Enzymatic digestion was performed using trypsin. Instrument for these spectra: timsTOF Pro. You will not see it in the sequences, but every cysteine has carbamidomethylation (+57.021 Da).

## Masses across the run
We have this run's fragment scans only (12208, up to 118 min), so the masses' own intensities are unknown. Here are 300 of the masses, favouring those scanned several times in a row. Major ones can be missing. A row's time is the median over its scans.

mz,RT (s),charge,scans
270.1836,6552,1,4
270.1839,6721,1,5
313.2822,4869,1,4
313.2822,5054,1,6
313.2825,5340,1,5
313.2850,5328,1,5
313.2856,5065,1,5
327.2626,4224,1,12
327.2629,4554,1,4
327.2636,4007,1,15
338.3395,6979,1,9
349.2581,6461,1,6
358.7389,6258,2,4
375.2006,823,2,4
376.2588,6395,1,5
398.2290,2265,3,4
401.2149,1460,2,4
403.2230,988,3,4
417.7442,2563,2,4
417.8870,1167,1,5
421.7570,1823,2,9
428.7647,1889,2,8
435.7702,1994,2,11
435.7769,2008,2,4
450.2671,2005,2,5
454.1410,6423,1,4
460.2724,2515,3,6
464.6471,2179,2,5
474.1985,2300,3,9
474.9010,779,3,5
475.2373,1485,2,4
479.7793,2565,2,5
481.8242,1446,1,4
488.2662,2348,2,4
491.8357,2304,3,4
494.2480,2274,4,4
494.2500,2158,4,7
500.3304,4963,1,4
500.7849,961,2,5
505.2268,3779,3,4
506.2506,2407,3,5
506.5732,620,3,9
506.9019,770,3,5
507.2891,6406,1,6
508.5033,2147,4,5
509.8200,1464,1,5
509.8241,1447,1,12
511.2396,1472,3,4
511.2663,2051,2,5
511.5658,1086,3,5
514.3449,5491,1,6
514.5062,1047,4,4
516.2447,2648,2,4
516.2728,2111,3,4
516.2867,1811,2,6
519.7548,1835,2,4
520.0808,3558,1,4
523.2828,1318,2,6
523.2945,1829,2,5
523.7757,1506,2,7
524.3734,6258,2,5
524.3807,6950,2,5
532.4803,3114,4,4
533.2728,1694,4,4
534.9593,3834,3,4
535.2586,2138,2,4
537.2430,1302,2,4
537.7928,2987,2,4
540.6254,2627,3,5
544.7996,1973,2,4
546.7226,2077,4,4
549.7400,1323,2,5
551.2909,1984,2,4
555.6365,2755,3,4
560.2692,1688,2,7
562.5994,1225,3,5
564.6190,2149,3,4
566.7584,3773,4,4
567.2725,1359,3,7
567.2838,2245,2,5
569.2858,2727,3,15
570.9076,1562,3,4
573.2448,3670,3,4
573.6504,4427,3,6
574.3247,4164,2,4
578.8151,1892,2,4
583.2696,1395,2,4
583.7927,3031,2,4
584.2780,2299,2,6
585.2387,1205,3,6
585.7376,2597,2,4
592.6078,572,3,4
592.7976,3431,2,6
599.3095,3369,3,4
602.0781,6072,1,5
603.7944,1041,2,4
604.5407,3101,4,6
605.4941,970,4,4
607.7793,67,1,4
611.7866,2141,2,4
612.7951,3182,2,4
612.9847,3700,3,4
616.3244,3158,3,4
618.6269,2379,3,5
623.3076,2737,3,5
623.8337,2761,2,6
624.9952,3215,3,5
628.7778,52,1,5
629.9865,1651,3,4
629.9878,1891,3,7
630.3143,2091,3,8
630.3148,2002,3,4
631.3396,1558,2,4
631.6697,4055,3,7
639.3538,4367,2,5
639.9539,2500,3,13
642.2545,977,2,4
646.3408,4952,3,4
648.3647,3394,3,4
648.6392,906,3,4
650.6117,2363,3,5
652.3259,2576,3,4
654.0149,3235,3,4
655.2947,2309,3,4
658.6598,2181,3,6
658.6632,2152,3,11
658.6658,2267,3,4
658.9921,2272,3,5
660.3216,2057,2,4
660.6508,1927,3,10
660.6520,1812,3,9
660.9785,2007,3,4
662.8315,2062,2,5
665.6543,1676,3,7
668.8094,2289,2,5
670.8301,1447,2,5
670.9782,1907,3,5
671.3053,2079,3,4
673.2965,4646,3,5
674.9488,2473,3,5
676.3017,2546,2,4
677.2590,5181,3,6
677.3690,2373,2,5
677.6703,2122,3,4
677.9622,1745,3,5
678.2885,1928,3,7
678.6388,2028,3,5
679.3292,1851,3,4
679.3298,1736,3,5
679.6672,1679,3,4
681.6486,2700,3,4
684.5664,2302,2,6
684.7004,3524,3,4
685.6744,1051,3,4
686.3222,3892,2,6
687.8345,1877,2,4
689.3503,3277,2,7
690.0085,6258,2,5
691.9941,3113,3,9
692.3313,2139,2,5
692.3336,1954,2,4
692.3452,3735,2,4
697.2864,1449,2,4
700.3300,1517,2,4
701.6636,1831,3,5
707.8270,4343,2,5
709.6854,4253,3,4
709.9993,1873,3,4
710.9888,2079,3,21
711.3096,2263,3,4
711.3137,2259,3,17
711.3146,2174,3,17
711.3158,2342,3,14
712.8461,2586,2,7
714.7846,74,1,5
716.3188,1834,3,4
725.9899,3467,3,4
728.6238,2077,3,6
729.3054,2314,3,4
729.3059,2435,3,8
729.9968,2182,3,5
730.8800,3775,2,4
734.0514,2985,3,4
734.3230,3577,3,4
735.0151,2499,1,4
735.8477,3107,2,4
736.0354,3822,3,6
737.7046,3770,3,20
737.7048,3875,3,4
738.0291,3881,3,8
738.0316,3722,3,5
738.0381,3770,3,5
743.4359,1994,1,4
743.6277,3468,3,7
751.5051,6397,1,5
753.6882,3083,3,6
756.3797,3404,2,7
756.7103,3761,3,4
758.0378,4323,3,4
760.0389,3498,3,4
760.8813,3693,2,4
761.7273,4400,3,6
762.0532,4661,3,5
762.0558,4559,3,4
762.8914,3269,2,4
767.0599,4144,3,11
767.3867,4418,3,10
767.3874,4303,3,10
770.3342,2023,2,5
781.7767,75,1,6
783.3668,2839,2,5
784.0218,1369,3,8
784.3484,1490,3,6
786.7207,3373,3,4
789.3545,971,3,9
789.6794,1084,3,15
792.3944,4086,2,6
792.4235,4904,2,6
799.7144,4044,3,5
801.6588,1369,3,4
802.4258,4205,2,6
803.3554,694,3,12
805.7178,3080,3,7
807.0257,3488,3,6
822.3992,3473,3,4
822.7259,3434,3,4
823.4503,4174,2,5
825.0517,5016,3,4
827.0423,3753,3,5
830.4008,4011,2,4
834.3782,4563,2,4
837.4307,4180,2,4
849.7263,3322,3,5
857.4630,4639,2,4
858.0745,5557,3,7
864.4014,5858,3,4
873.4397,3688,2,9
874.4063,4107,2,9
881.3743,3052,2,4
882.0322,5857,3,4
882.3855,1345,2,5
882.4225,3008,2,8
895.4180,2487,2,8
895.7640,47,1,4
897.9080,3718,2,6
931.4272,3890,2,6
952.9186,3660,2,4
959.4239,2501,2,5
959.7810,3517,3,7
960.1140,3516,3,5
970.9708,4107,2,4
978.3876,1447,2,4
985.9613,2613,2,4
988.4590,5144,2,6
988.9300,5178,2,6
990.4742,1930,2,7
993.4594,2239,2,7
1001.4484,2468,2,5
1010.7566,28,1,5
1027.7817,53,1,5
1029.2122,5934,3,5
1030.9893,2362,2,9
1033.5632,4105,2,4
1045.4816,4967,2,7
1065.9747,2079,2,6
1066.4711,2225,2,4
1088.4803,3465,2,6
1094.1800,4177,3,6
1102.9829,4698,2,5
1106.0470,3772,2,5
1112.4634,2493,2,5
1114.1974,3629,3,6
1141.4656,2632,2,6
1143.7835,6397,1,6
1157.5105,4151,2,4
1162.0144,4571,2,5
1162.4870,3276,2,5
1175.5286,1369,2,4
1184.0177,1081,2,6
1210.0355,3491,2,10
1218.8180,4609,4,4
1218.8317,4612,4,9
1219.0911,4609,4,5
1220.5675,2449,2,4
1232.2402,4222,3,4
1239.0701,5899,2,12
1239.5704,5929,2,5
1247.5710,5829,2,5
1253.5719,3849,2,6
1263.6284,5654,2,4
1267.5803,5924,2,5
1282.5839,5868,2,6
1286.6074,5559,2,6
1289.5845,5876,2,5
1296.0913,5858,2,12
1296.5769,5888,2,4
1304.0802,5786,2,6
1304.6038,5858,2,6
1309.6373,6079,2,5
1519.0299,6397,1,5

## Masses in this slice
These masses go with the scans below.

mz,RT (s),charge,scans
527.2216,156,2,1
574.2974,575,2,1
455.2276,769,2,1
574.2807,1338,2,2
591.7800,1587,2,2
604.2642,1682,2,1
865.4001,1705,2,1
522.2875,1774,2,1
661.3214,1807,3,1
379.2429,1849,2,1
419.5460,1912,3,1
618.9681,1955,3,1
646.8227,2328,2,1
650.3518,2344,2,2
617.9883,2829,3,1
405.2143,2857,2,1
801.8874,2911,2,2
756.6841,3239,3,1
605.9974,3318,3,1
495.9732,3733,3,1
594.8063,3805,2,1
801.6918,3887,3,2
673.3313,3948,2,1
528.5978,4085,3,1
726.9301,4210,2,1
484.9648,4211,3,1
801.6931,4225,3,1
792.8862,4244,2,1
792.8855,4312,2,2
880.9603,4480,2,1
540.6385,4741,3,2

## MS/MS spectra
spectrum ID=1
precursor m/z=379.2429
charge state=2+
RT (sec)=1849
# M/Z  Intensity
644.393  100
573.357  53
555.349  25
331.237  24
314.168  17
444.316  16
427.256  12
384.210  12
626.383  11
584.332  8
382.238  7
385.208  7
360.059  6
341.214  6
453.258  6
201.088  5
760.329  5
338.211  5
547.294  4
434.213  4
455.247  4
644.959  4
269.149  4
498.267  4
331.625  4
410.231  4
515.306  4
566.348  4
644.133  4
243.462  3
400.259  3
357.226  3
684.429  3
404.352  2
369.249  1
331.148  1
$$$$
Matched peaks: 201.088 internal AE, 314.168 b3+, 331.237 y3+, 427.256 b4+, 444.316 y4+, 555.349 y5-H2O+, 573.357 y5+, 626.383 y6-H2O+, 644.393 y6+
Hits:
1. LAELLAK (98%)

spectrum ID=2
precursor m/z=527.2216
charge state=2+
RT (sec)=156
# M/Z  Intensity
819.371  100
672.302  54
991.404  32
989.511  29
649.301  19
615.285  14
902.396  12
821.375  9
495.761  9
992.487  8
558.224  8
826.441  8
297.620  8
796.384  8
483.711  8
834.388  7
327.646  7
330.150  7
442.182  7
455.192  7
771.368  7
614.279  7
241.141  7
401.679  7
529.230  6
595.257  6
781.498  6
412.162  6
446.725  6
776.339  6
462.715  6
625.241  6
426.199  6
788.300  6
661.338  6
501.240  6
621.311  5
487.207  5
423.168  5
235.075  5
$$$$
Matched peaks: 235.075 b2+, 327.646 y6-H2O++, 401.679 y7-NH3++, 483.711 y8++, 615.285 y5+, 672.302 y6+, 819.371 y7+
Hits:
1. SM(+15.99)FGTHDSR (99%)

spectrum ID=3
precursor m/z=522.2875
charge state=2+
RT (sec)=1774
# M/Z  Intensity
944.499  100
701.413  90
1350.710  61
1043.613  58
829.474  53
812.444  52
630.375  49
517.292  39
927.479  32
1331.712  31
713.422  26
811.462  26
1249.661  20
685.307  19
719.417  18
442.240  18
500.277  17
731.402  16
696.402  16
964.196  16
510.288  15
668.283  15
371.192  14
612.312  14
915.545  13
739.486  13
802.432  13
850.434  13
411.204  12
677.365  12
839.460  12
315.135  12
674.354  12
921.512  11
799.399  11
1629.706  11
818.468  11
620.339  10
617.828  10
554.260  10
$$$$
Matched peaks: 371.192 internal LEQ, 517.292 y4+, 630.375 y5+, 701.413 y6+, 811.462 y7-H2O+, 812.444 y7-NH3+, 829.474 y7+, 927.479 y8-NH3+, 944.499 y8+
Hits:
1. VDQALEQLK (99%)

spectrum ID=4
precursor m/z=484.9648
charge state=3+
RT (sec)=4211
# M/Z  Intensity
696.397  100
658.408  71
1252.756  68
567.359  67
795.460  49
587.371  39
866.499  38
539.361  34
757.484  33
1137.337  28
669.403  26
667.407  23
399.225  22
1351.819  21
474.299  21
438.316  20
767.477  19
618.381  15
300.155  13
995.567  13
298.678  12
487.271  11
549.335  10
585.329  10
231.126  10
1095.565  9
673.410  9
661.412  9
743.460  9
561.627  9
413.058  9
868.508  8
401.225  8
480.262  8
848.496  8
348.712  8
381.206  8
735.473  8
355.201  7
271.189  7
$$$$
Matched peaks: 300.155 internal EVA, 348.712 b6++, 474.299 y4+, 539.361 a5+, 567.359 b5+, 587.371 y5+, 618.381 y11-NH3++, 658.408 y6+, 667.407 y12-H2O++, 696.397 b6+, 757.484 y7+, 795.460 b7+, 848.496 b8-H2O+, 866.499 b8+, 868.508 y8-H2O+, 1252.756 y11+, 1351.819 y12+
Hits:
1. TVRPIEVAIDVLK (99%)

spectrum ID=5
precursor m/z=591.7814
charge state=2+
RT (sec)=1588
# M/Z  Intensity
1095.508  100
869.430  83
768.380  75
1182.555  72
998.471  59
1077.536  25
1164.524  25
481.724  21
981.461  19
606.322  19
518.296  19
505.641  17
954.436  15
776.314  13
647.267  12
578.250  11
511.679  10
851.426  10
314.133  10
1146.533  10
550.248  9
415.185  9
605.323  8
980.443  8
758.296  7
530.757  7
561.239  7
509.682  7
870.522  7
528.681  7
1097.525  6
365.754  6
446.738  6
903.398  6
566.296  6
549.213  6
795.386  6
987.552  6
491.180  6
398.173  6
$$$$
Matched peaks: 314.133 b3+, 415.185 b4+, 518.296 y4+, 550.248 a5+, 578.250 b5+, 605.323 y5+, 647.267 b6-H2O+, 768.380 y6+, 776.314 b7-H2O+, 851.426 y7-H2O+, 869.430 y7+, 981.461 y8-NH3+, 998.471 y8+, 1077.536 y9-H2O+, 1182.555 precursor+
Hits:
1. SPETYSELTR (99%)

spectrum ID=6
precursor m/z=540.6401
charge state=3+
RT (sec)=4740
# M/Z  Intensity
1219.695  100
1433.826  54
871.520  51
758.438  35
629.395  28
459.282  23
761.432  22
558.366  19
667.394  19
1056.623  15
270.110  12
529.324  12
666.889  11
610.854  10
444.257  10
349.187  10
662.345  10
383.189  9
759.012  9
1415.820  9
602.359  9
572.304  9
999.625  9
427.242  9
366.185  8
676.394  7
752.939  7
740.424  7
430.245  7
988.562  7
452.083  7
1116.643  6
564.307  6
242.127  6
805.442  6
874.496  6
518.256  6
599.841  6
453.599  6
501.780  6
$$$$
Matched peaks: 270.110 b3-H2O+, 349.187 internal YGK, 366.185 b7-H2O++, 383.189 b4-H2O+, 459.282 y4+, 558.366 y5+, 572.304 b11-H2O++, 629.395 y6+, 666.889 y12++, 740.424 y7-H2O+, 752.939 y14++, 758.438 y7+, 871.520 y8+, 999.625 y9+, 1056.623 y10+, 1219.695 y11+, 1415.820 y13-H2O+, 1433.826 y13+
Hits:
1. DATLYGKLEAVLQAK (99%)

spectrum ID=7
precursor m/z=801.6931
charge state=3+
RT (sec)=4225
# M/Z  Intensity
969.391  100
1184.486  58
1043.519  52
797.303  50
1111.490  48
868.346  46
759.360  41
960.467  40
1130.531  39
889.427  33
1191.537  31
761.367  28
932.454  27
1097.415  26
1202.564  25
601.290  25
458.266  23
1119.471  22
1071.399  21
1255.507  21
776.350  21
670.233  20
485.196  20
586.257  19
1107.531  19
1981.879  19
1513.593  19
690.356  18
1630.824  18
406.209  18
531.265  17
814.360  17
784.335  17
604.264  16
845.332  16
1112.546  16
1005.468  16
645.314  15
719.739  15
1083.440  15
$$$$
Matched peaks: 406.209 y3+, 485.196 y8++, 586.257 b6-H2O+, 604.264 b6+, 776.350 b8+, 797.303 y6+, 814.360 y15++, 868.346 y7+, 889.427 b9+, 960.467 b10+, 969.391 y8+, 1043.519 b11-H2O+, 1130.531 b12-H2O+, 1184.486 y10+, 1202.564 b13-NH3+, 1255.507 y11+
Hits:
1. AQGEAFTALATSASQTAM(+15.99)DEMQK (80%)
2. AQGEAFTALATSASQTAMDEM(+15.99)QK (10%)
The peaks do not settle the modification site.

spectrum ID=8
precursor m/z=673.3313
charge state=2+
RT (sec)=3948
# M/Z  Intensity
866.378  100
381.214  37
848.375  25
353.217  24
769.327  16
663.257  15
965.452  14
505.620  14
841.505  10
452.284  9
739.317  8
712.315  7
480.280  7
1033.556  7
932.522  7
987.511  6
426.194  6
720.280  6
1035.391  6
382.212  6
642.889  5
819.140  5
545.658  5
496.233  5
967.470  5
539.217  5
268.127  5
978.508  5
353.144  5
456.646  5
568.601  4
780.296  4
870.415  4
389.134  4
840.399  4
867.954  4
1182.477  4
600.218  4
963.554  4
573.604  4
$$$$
Matched peaks: 268.127 b3+, 353.217 a4+, 381.214 b4+, 452.284 a5+, 480.280 b5+, 496.233 y4+, 663.257 internal PGSEYE, 712.315 y6+, 769.327 y7+, 848.375 y8-H2O+, 866.378 y8+, 965.452 y9+
Hits:
1. LN(-17.03)GLVPGSEYEGK (70%)

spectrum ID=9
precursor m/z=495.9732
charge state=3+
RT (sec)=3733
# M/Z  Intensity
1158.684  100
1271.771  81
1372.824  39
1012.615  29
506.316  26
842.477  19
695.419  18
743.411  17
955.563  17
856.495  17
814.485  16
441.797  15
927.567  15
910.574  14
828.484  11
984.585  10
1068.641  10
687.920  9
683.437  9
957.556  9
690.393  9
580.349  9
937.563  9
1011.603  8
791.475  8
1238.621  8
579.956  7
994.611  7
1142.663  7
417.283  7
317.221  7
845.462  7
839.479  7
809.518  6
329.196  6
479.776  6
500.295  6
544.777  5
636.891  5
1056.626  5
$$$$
Matched peaks: 317.221 y3+, 506.316 y10++, 683.437 y7+, 910.574 y9+, 957.556 b9+, 994.611 y10-NH3+, 1011.603 y10+, 1158.684 y11+, 1271.771 y12+, 1372.824 y13+
Hits:
1. ITIFTARPGIVIGK (99%)

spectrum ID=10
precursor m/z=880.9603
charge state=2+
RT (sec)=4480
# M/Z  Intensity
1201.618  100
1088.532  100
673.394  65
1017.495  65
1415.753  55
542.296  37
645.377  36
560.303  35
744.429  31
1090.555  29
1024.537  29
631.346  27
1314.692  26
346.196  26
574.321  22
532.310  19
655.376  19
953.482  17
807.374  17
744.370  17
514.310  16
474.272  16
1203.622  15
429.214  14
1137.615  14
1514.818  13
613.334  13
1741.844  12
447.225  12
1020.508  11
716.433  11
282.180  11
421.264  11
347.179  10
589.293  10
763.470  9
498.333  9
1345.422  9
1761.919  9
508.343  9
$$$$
Matched peaks: 282.180 b3-CH4SO+, 429.214 b4-H2O+, 447.225 b4+, 474.272 y4+, 532.310 a5+, 542.296 b5-H2O+, 560.303 b5+, 589.293 y5+, 655.376 b6-H2O+, 673.394 b6+, 716.433 a7+, 744.429 b7+, 807.374 y7+, 1017.495 y9+, 1024.537 y10-CH4SO+, 1088.532 y10+, 1137.615 y11-CH4SO+, 1201.618 y11+, 1314.692 y12+, 1415.753 y13+, 1514.818 y14+
Hits:
1. M(+15.99)VVTLIAPIAM(+15.99)DEGLR (99%)

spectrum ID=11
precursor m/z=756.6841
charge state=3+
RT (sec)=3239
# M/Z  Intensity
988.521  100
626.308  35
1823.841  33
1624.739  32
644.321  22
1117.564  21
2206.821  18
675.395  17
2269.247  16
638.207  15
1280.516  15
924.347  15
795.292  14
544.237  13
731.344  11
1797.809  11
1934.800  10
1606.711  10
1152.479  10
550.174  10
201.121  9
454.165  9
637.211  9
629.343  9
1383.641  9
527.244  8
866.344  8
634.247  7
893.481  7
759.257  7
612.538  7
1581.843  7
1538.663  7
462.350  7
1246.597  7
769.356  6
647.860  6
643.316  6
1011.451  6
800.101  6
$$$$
Matched peaks: 201.121 a2+, 527.244 b5-H2O+, 626.308 b6-H2O+, 643.316 y13-H2O++, 644.321 b6+, 675.395 y7+, 731.344 b7+, 769.356 y15++, 988.521 y10+, 1011.451 y20-H2O++, 1117.564 y11+, 1246.597 y12+, 1280.516 b12+, 1606.711 y16-H2O+, 1624.739 y16+, 1934.800 b19-NH3+
Hits:
1. DLQSTVSSM(+15.99)GEEPSESGTLIGK (90%)

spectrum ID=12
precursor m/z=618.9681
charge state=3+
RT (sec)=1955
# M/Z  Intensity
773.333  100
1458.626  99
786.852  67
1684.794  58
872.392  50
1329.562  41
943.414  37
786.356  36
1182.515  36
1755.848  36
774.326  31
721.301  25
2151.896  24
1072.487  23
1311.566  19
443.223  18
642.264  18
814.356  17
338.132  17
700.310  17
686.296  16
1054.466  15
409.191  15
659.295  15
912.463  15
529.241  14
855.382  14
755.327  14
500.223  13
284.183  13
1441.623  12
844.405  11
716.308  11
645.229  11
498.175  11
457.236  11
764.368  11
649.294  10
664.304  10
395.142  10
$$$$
Matched peaks: 642.264 y5-NH3+, 659.295 y5+, 716.308 y6+, 721.301 y13-NH3++, 755.327 y7-H2O+, 773.333 y7+, 786.356 y14++, 786.852 y14++ M+1, 855.382 y8-NH3+, 872.392 y8+, 912.463 b8+, 1054.466 y10-H2O+, 1072.487 y10+, 1182.515 y11-H2O+, 1311.566 y12-H2O+, 1329.562 y12+, 1441.623 y13-NH3+, 1458.626 y13+, 1684.794 y15+, 1755.848 y16+
Hits:
1. VAIIEEQEAVGGNCTHK (99%)

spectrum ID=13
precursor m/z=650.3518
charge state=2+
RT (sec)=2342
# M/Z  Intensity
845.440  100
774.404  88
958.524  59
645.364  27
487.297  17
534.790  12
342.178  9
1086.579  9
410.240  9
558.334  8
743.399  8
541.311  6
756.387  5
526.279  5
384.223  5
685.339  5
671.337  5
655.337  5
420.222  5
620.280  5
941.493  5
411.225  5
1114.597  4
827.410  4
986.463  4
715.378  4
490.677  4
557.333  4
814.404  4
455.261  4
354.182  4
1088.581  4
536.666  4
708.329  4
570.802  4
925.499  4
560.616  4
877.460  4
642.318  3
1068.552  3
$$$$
Matched peaks: 342.178 b4+, 384.223 internal AAQL, 455.261 b5+, 487.297 y4+, 534.790 y10-H2O++, 541.311 y5-NH3+, 558.334 y5+, 570.802 y11-NH3++, 645.364 y6+, 655.337 b7+, 756.387 y7-H2O+, 774.404 y7+, 845.440 y8+, 941.493 y9-NH3+, 958.524 y9+, 1086.579 y10+
Hits:
1. AAAQLAESAAQLR (99%)

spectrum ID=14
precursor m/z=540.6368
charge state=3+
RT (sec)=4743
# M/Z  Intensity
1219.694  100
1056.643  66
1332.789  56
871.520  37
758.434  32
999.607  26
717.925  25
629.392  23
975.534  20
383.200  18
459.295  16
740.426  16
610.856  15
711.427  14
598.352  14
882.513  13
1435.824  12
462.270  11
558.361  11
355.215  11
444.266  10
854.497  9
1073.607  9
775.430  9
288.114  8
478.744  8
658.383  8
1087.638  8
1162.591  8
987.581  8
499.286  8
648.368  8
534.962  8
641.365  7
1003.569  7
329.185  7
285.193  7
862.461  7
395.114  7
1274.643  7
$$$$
The same precursor as scan 6 and at about the same time. Shared peaks include scan 6's y5+, y6+, y7+, y8+, y9+, y10+ and y11+.
Matched peaks: 288.114 b3+, 329.185 y3-NH3+, 383.200 b4-H2O+, 459.295 y4+, 462.270 internal LYGK, 534.962 precursor-NH3+++, 558.361 y5+, 629.392 y6+, 658.383 y12-NH3++, 740.426 y7-H2O+, 758.434 y7+, 854.497 y8-NH3+, 862.461 b8+, 871.520 y8+, 999.607 y9+, 1056.643 y10+, 1219.694 y11+, 1332.789 y12+
Hits:
1. DATLYGKLEAVLQAK (99%)

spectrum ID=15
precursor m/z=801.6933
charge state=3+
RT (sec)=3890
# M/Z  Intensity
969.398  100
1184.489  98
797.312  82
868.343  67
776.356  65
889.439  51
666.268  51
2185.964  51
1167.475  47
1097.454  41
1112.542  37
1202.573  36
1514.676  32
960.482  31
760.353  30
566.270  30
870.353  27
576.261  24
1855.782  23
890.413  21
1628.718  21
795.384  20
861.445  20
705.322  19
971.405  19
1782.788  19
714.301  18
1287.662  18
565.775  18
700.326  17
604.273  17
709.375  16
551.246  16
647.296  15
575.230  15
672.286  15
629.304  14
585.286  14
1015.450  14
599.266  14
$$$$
Matched peaks: 551.246 y4+, 604.273 b6+, 666.268 y5+, 705.322 b7+, 776.356 b8+, 797.312 y6+, 861.445 a9+, 868.343 y7+, 889.439 b9+, 960.482 b10+, 969.398 y8+, 1097.454 y9+, 1167.475 y10-NH3+, 1184.489 y10+, 1202.573 b13-NH3+, 1782.788 y17-NH3+, 2185.964 y21-H2O+
Hits:
1. AQGEAFTALATSASQTAMDEM(+15.99)QK (99%)

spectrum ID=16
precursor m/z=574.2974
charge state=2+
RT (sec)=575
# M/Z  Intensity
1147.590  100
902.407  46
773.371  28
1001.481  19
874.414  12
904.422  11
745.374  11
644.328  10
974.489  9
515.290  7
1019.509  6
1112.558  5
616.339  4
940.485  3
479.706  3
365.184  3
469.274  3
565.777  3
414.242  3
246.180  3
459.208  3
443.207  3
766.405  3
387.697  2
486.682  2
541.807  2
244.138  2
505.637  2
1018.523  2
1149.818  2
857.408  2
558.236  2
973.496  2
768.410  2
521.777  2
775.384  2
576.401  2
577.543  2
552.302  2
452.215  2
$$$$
Matched peaks: 244.138 b2+, 246.180 y2+, 414.242 b4+, 515.290 b5+, 521.777 y9-H2O++, 565.777 precursor-NH3++, 616.339 a6+, 644.328 b6+, 745.374 a7+, 773.371 b7+, 874.414 a8+, 902.407 b8+, 1001.481 b9+, 1147.590 precursor+
Hits:
1. SRGITEEEVK (99%)

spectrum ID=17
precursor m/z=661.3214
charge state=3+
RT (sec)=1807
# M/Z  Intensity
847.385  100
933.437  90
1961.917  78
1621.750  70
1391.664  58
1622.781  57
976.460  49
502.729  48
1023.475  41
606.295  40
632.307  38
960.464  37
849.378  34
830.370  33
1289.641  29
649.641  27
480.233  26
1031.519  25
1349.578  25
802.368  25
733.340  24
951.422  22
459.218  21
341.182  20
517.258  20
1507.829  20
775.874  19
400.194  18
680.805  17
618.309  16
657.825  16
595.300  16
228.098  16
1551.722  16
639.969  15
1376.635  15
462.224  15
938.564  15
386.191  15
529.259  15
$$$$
Matched peaks: 502.729 b9-H2O++, 606.295 b5+, 733.340 y6+, 830.370 y7-NH3+, 847.385 y7+, 951.422 b8+, 960.464 y8+, 1031.519 y9+, 1376.635 y12+
Hits:
1. AQRYSPM(+15.99)TAINTDNVER (90%)

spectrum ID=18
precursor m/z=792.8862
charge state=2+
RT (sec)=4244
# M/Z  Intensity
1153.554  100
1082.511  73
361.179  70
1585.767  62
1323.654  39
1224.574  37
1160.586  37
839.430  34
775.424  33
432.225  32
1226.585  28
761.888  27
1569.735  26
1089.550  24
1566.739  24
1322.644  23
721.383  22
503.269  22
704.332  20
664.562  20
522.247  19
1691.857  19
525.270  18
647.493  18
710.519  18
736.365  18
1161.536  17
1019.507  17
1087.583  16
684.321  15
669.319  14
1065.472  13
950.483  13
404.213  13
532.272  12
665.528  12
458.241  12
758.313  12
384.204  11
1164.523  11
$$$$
Matched peaks: 432.225 b4+, 503.269 b5+, 669.319 y5+, 839.430 y7+, 950.483 y8-H2O+, 1065.472 y9-NH3+, 1082.511 y9+, 1089.550 y10-CH4SO+, 1153.554 y10+, 1160.586 y11-CH4SO+, 1161.536 b11-NH3+, 1224.574 y11+, 1323.654 y12+
Hits:
1. FNVAANQ(+0.98)GLFDLM(+15.99)K (45%)
2. FNVAAN(+0.98)QGLFDLM(+15.99)K (40%)
The peaks do not settle the modification site.

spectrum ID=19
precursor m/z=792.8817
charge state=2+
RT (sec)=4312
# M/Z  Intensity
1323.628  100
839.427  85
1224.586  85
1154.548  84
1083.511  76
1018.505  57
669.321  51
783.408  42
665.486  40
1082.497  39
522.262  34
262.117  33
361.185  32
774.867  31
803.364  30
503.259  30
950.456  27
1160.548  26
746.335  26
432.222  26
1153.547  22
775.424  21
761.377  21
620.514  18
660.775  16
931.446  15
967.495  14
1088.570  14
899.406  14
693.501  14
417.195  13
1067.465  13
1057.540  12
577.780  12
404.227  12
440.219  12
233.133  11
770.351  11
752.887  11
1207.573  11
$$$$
Matched peaks: 262.117 b2+, 361.185 b3+, 404.227 a4+, 432.222 b4+, 503.259 b5+, 522.262 y4+, 669.321 y5+, 746.335 b7+, 803.364 b8+, 839.427 y7+, 950.456 y8-NH3+, 967.495 y8+, 1153.547 y10+, 1224.586 y11+
Hits:
1. FNVAAN(+0.98)QGLFDLM(+15.99)K (98%)

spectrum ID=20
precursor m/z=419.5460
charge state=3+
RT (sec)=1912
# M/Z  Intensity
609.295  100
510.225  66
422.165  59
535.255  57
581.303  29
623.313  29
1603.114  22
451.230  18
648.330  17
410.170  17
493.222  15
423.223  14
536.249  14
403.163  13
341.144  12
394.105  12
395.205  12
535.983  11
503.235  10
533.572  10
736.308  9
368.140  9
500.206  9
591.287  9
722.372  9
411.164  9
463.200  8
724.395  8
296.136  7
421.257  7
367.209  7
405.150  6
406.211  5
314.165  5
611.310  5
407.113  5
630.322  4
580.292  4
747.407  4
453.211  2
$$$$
Matched peaks: 296.136 b3+, 367.209 a4+, 395.205 b4+, 405.150 y3-NH3+, 422.165 y3+, 451.230 internal HVDV, 510.225 b5+, 535.255 y4+, 581.303 a6+, 591.287 b6-H2O+, 609.295 b6+, 630.322 y5-H2O+, 648.330 y5+, 722.372 b7+, 747.407 y6+
Hits:
1. GTHVDVLLCDK (99%)

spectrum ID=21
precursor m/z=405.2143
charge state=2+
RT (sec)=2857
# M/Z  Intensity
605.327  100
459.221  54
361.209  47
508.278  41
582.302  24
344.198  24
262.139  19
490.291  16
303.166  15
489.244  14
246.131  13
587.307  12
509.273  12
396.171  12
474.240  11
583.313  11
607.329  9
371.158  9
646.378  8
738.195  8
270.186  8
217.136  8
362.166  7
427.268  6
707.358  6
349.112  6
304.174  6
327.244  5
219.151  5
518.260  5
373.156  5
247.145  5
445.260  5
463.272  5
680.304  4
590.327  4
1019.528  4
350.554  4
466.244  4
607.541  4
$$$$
Matched peaks: 246.131 y4-NH3++, 247.145 internal FV, 262.139 y2+, 303.166 y5++, 344.198 internal PFV, 361.209 y3+, 459.221 internal PFVD, 508.278 y4+, 605.327 y5+
Hits:
1. GFPFVDK (95%)

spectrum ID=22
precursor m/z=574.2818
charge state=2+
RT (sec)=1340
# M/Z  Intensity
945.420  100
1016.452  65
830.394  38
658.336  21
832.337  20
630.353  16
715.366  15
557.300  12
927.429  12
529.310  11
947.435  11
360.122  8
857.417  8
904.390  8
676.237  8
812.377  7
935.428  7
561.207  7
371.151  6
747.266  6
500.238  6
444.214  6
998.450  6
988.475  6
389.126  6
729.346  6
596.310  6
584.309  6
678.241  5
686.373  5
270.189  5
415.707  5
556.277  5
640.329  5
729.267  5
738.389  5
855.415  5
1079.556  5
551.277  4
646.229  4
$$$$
Matched peaks: 270.189 b2+, 389.126 internal TGDD, 415.707 b8++, 444.214 internal RTGE, 557.300 b5+, 630.353 a6+, 640.329 b6-H2O+, 658.336 b6+, 715.366 b7+, 812.377 b8-H2O+, 830.394 b8+, 945.420 b9+, 998.450 b10-H2O+, 1016.452 b10+
Hits:
1. IRTGETGDDAL (99%)

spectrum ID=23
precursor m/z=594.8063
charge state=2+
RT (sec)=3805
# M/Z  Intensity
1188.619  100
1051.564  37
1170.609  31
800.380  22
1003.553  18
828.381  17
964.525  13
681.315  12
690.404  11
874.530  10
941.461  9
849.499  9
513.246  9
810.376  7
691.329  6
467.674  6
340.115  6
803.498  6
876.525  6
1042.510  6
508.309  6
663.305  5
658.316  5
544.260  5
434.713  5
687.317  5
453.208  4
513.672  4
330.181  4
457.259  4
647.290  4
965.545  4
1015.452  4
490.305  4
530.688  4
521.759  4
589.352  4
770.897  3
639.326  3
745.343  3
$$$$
Matched peaks: nothing assigned
Hits: no reliable match

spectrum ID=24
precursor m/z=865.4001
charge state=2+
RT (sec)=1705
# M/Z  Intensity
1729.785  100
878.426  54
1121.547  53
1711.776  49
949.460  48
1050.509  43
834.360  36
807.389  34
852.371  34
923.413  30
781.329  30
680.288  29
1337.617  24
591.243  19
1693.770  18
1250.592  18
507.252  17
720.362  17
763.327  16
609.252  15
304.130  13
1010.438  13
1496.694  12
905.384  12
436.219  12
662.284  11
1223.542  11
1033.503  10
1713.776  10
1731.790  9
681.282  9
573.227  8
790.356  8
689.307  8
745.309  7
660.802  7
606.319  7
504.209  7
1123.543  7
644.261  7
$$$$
Matched peaks: 304.130 b3-H2O+, 436.219 y4+, 507.252 y5+, 591.243 b6-H2O+, 606.319 y6+, 609.252 b6+, 660.802 y14-NH3++, 662.284 b7-H2O+, 680.288 b7+, 720.362 y7+, 763.327 b8-H2O+, 781.329 b8+, 790.356 y8-NH3+, 807.389 y8+, 834.360 b9-H2O+, 852.371 b9+, 878.426 y9+, 905.384 b10-H2O+, 923.413 b10+, 949.460 y10+, 1010.438 b11+, 1033.503 y11-NH3+, 1050.509 y11+, 1121.547 y12+, 1223.542 b13+, 1250.592 y13+, 1337.617 y14+, 1729.785 precursor+
Hits:
1. AYSASEATAASNVASSSR (99%)

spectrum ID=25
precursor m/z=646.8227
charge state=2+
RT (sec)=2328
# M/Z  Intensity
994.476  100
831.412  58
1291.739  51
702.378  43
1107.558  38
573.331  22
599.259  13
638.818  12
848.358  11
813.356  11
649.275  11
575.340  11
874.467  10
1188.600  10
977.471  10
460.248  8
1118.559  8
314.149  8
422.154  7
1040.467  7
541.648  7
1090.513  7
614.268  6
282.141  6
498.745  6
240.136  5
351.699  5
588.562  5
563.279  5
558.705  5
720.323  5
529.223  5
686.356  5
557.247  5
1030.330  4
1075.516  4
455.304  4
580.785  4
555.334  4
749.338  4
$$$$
Matched peaks: 282.141 b3-NH3+, 422.154 internal YEE, 460.248 y4+, 573.331 y5+, 702.378 y6+, 720.323 b6+, 831.412 y7+, 994.476 y8+, 1075.516 b9+, 1090.513 y9-NH3+, 1107.558 y9+
Hits:
1. NAIYEEINQAK (99%)

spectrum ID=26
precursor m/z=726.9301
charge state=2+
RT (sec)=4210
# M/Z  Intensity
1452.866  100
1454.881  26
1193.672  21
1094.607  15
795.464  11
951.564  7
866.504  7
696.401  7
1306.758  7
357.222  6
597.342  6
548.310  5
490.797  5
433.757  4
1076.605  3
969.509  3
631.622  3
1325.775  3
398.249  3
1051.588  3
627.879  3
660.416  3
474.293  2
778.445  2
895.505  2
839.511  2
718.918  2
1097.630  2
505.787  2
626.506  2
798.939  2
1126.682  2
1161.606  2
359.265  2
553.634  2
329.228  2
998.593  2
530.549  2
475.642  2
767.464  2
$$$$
Same neutral mass as scan 4, at another charge and at about the same time. Recurring here: scan 4's b6+, b7+, b8+ and y4+.
Matched peaks: 329.228 a3+, 357.222 b3+, 359.265 y3+, 433.757 b8++, 474.293 y4+, 597.342 b11++, 696.401 b6+, 778.445 b7-NH3+, 795.464 b7+, 866.504 b8+, 1076.605 b10-H2O+, 1094.607 b10+, 1193.672 b11+, 1306.758 b12+, 1452.866 precursor+
Hits:
1. TVRPIEVAIDVLK (90%)

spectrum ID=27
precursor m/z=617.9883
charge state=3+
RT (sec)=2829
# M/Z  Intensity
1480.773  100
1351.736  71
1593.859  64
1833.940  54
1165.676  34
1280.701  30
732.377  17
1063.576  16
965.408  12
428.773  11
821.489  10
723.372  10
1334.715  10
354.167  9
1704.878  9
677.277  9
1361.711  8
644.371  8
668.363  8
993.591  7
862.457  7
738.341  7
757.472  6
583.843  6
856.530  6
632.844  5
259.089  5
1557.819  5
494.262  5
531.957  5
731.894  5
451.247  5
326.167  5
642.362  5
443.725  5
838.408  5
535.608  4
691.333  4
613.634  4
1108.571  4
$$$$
Matched peaks: 259.089 b2+, 354.167 b3-H2O+, 428.773 y7++, 494.262 y13+++, 531.957 y14+++, 644.371 y5+, 731.894 y13-H2O++, 732.377 y13-NH3++, 757.472 y6+, 856.530 y7+, 993.591 y8+, 1165.676 y10+, 1280.701 y11+, 1334.715 y12-NH3+, 1351.736 y12+, 1480.773 y13+, 1593.859 y14+, 1704.878 y15-H2O+
Hits:
1. EELEADTAHVLALRER (99%)

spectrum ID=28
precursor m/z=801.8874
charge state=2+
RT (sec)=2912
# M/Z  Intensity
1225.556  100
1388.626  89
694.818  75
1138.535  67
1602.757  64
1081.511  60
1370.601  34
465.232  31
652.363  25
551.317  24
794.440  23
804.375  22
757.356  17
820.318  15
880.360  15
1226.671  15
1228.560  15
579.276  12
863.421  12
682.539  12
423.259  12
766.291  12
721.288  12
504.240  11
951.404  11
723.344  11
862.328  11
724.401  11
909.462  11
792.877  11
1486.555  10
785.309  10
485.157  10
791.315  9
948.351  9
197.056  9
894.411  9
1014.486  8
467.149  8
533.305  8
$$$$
Matched peaks: 423.259 y3+, 465.232 b4+, 504.240 b5-H2O+, 533.305 y4-H2O+, 551.317 y4+, 579.276 b6+, 652.363 y5+, 694.818 y13++, 791.315 b8-H2O+, 792.877 precursor-H2O++, 794.440 y7+, 880.360 b9+, 909.462 y8+, 951.404 b10+, 1081.511 y10+, 1138.535 y11+, 1225.556 y12+, 1388.626 y13+, 1602.757 precursor+
Hits:
1. TIYSGGDDAATQYLK (99%)

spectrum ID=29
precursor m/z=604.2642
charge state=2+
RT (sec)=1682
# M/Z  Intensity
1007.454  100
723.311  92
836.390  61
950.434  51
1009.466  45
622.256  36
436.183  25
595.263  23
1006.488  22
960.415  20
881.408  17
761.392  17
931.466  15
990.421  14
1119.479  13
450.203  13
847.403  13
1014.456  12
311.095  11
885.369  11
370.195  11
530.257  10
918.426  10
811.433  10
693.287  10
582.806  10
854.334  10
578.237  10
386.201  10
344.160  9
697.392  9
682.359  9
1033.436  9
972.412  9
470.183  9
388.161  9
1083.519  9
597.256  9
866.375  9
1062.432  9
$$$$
Matched peaks: 386.201 internal GNIT, 436.183 y3+, 530.257 internal ITWE, 595.263 precursor-H2O++, 622.256 y4+, 723.311 y5+, 836.390 y6+, 950.434 y7+, 990.421 y8-NH3+, 1007.454 y8+, 1119.479 y9-NH3+
Hits:
1. AEGNITWECK (99%)

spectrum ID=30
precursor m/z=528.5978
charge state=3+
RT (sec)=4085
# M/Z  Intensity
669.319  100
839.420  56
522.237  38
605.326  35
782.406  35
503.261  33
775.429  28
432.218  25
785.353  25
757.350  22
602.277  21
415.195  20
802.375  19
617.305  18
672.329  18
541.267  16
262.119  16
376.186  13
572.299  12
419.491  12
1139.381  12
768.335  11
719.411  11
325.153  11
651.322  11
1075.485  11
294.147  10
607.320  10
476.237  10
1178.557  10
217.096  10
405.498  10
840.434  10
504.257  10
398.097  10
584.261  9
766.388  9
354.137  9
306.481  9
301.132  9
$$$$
Relative to scan 19, the neutral mass is about 0.98 Da lighter. Recurring here: scan 19's b2+, b4+, b5+, y5+ and y7+. Moved by the same mass: scan 19's b8+ to 802.375.
Matched peaks: 262.119 b2+, 294.147 y2+, 376.186 internal LFD, 415.195 b4-NH3+, 432.218 b4+, 503.261 b5+, 504.257 y4-H2O+, 541.267 y9++, 605.326 y5-CH4SO+, 617.305 b6+, 651.322 y5-H2O+, 669.319 y5+, 775.429 y7-CH4SO+, 782.406 y6+, 785.353 b8-NH3+, 802.375 b8+, 839.420 y7+
Hits:
1. FNVAANQGLFDLM(+15.99)K (99%)

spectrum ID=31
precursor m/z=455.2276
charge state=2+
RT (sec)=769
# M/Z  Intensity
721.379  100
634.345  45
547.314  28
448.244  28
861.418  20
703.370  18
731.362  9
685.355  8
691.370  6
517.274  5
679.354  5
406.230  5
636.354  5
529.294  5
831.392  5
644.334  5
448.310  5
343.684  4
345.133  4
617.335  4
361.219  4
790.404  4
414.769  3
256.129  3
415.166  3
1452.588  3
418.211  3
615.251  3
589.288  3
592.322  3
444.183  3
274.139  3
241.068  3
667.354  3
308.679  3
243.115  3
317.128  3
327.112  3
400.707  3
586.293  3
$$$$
Matched peaks: 256.129 internal SSV-H2O, 274.139 internal SSV, 308.679 y6-H2O++, 361.219 y3+, 444.183 b5-H2O+, 448.244 y4+, 529.294 y5-H2O+, 547.314 y5+, 634.345 y6+, 703.370 y7-H2O+, 721.379 y7+
Hits:
1. GMSSVSSVR (99%)

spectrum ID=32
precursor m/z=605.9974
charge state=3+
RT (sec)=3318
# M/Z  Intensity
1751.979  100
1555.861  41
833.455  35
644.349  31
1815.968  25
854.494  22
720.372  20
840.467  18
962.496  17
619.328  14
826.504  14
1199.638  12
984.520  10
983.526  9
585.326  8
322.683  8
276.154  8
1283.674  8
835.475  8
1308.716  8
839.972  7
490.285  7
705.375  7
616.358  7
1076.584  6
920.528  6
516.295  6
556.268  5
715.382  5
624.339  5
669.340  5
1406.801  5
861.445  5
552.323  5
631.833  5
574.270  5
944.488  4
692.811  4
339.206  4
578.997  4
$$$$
Matched peaks: 276.154 y2+, 322.683 b5++, 490.285 y4+, 516.295 b4+, 616.358 a5+, 619.328 y5+, 644.349 b5+, 705.375 b12-H2O++, 720.372 y6+, 833.455 y7+, 854.494 b7+, 944.488 y8-H2O+, 962.496 y8+, 983.526 b8+, 1283.674 y11-NH3+, 1555.861 y13+, 1815.968 precursor+
Hits:
1. M(+15.99)IVRQPLELTETLEK (99%)

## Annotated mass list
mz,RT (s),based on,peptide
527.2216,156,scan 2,SM(+15.99)FGTHDSR
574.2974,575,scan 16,SRGITEEEVK
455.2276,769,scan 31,GMSSVSSVR
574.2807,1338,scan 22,IRTGETGDDAL
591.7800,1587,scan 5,SPETYSELTR
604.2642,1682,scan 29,AEGNITWECK
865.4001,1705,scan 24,AYSASEATAASNVASSSR
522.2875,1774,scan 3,VDQALEQLK
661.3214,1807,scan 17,AQRYSPM(+15.99)TAINTDNVER
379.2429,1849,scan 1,LAELLAK
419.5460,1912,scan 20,GTHVDVLLCDK
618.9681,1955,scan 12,VAIIEEQEAVGGNCTHK
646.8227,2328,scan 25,NAIYEEINQAK
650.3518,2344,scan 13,AAAQLAESAAQLR
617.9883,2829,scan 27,EELEADTAHVLALRER
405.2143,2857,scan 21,GFPFVDK
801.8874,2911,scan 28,TIYSGGDDAATQYLK
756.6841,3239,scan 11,DLQSTVSSM(+15.99)GEEPSESGTLIGK
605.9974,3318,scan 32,M(+15.99)IVRQPLELTETLEK
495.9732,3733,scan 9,ITIFTARPGIVIGK
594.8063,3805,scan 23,not assigned
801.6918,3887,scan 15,AQGEAFTALATSASQTAMDEM(+15.99)QK
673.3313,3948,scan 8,LN(-17.03)GLVPGSEYEGK (uncertain)
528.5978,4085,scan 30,FNVAANQGLFDLM(+15.99)K
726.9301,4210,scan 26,TVRPIEVAIDVLK
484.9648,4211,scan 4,TVRPIEVAIDVLK
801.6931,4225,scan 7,AQGEAFTALATSASQTAM(+15.99)DEMQK (site uncertain)
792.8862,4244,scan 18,FNVAANQ(+0.98)GLFDLM(+15.99)K (site uncertain)
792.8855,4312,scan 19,FNVAAN(+0.98)QGLFDLM(+15.99)K
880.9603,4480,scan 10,M(+15.99)VVTLIAPIAM(+15.99)DEGLR
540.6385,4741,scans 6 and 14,DATLYGKLEAVLQAK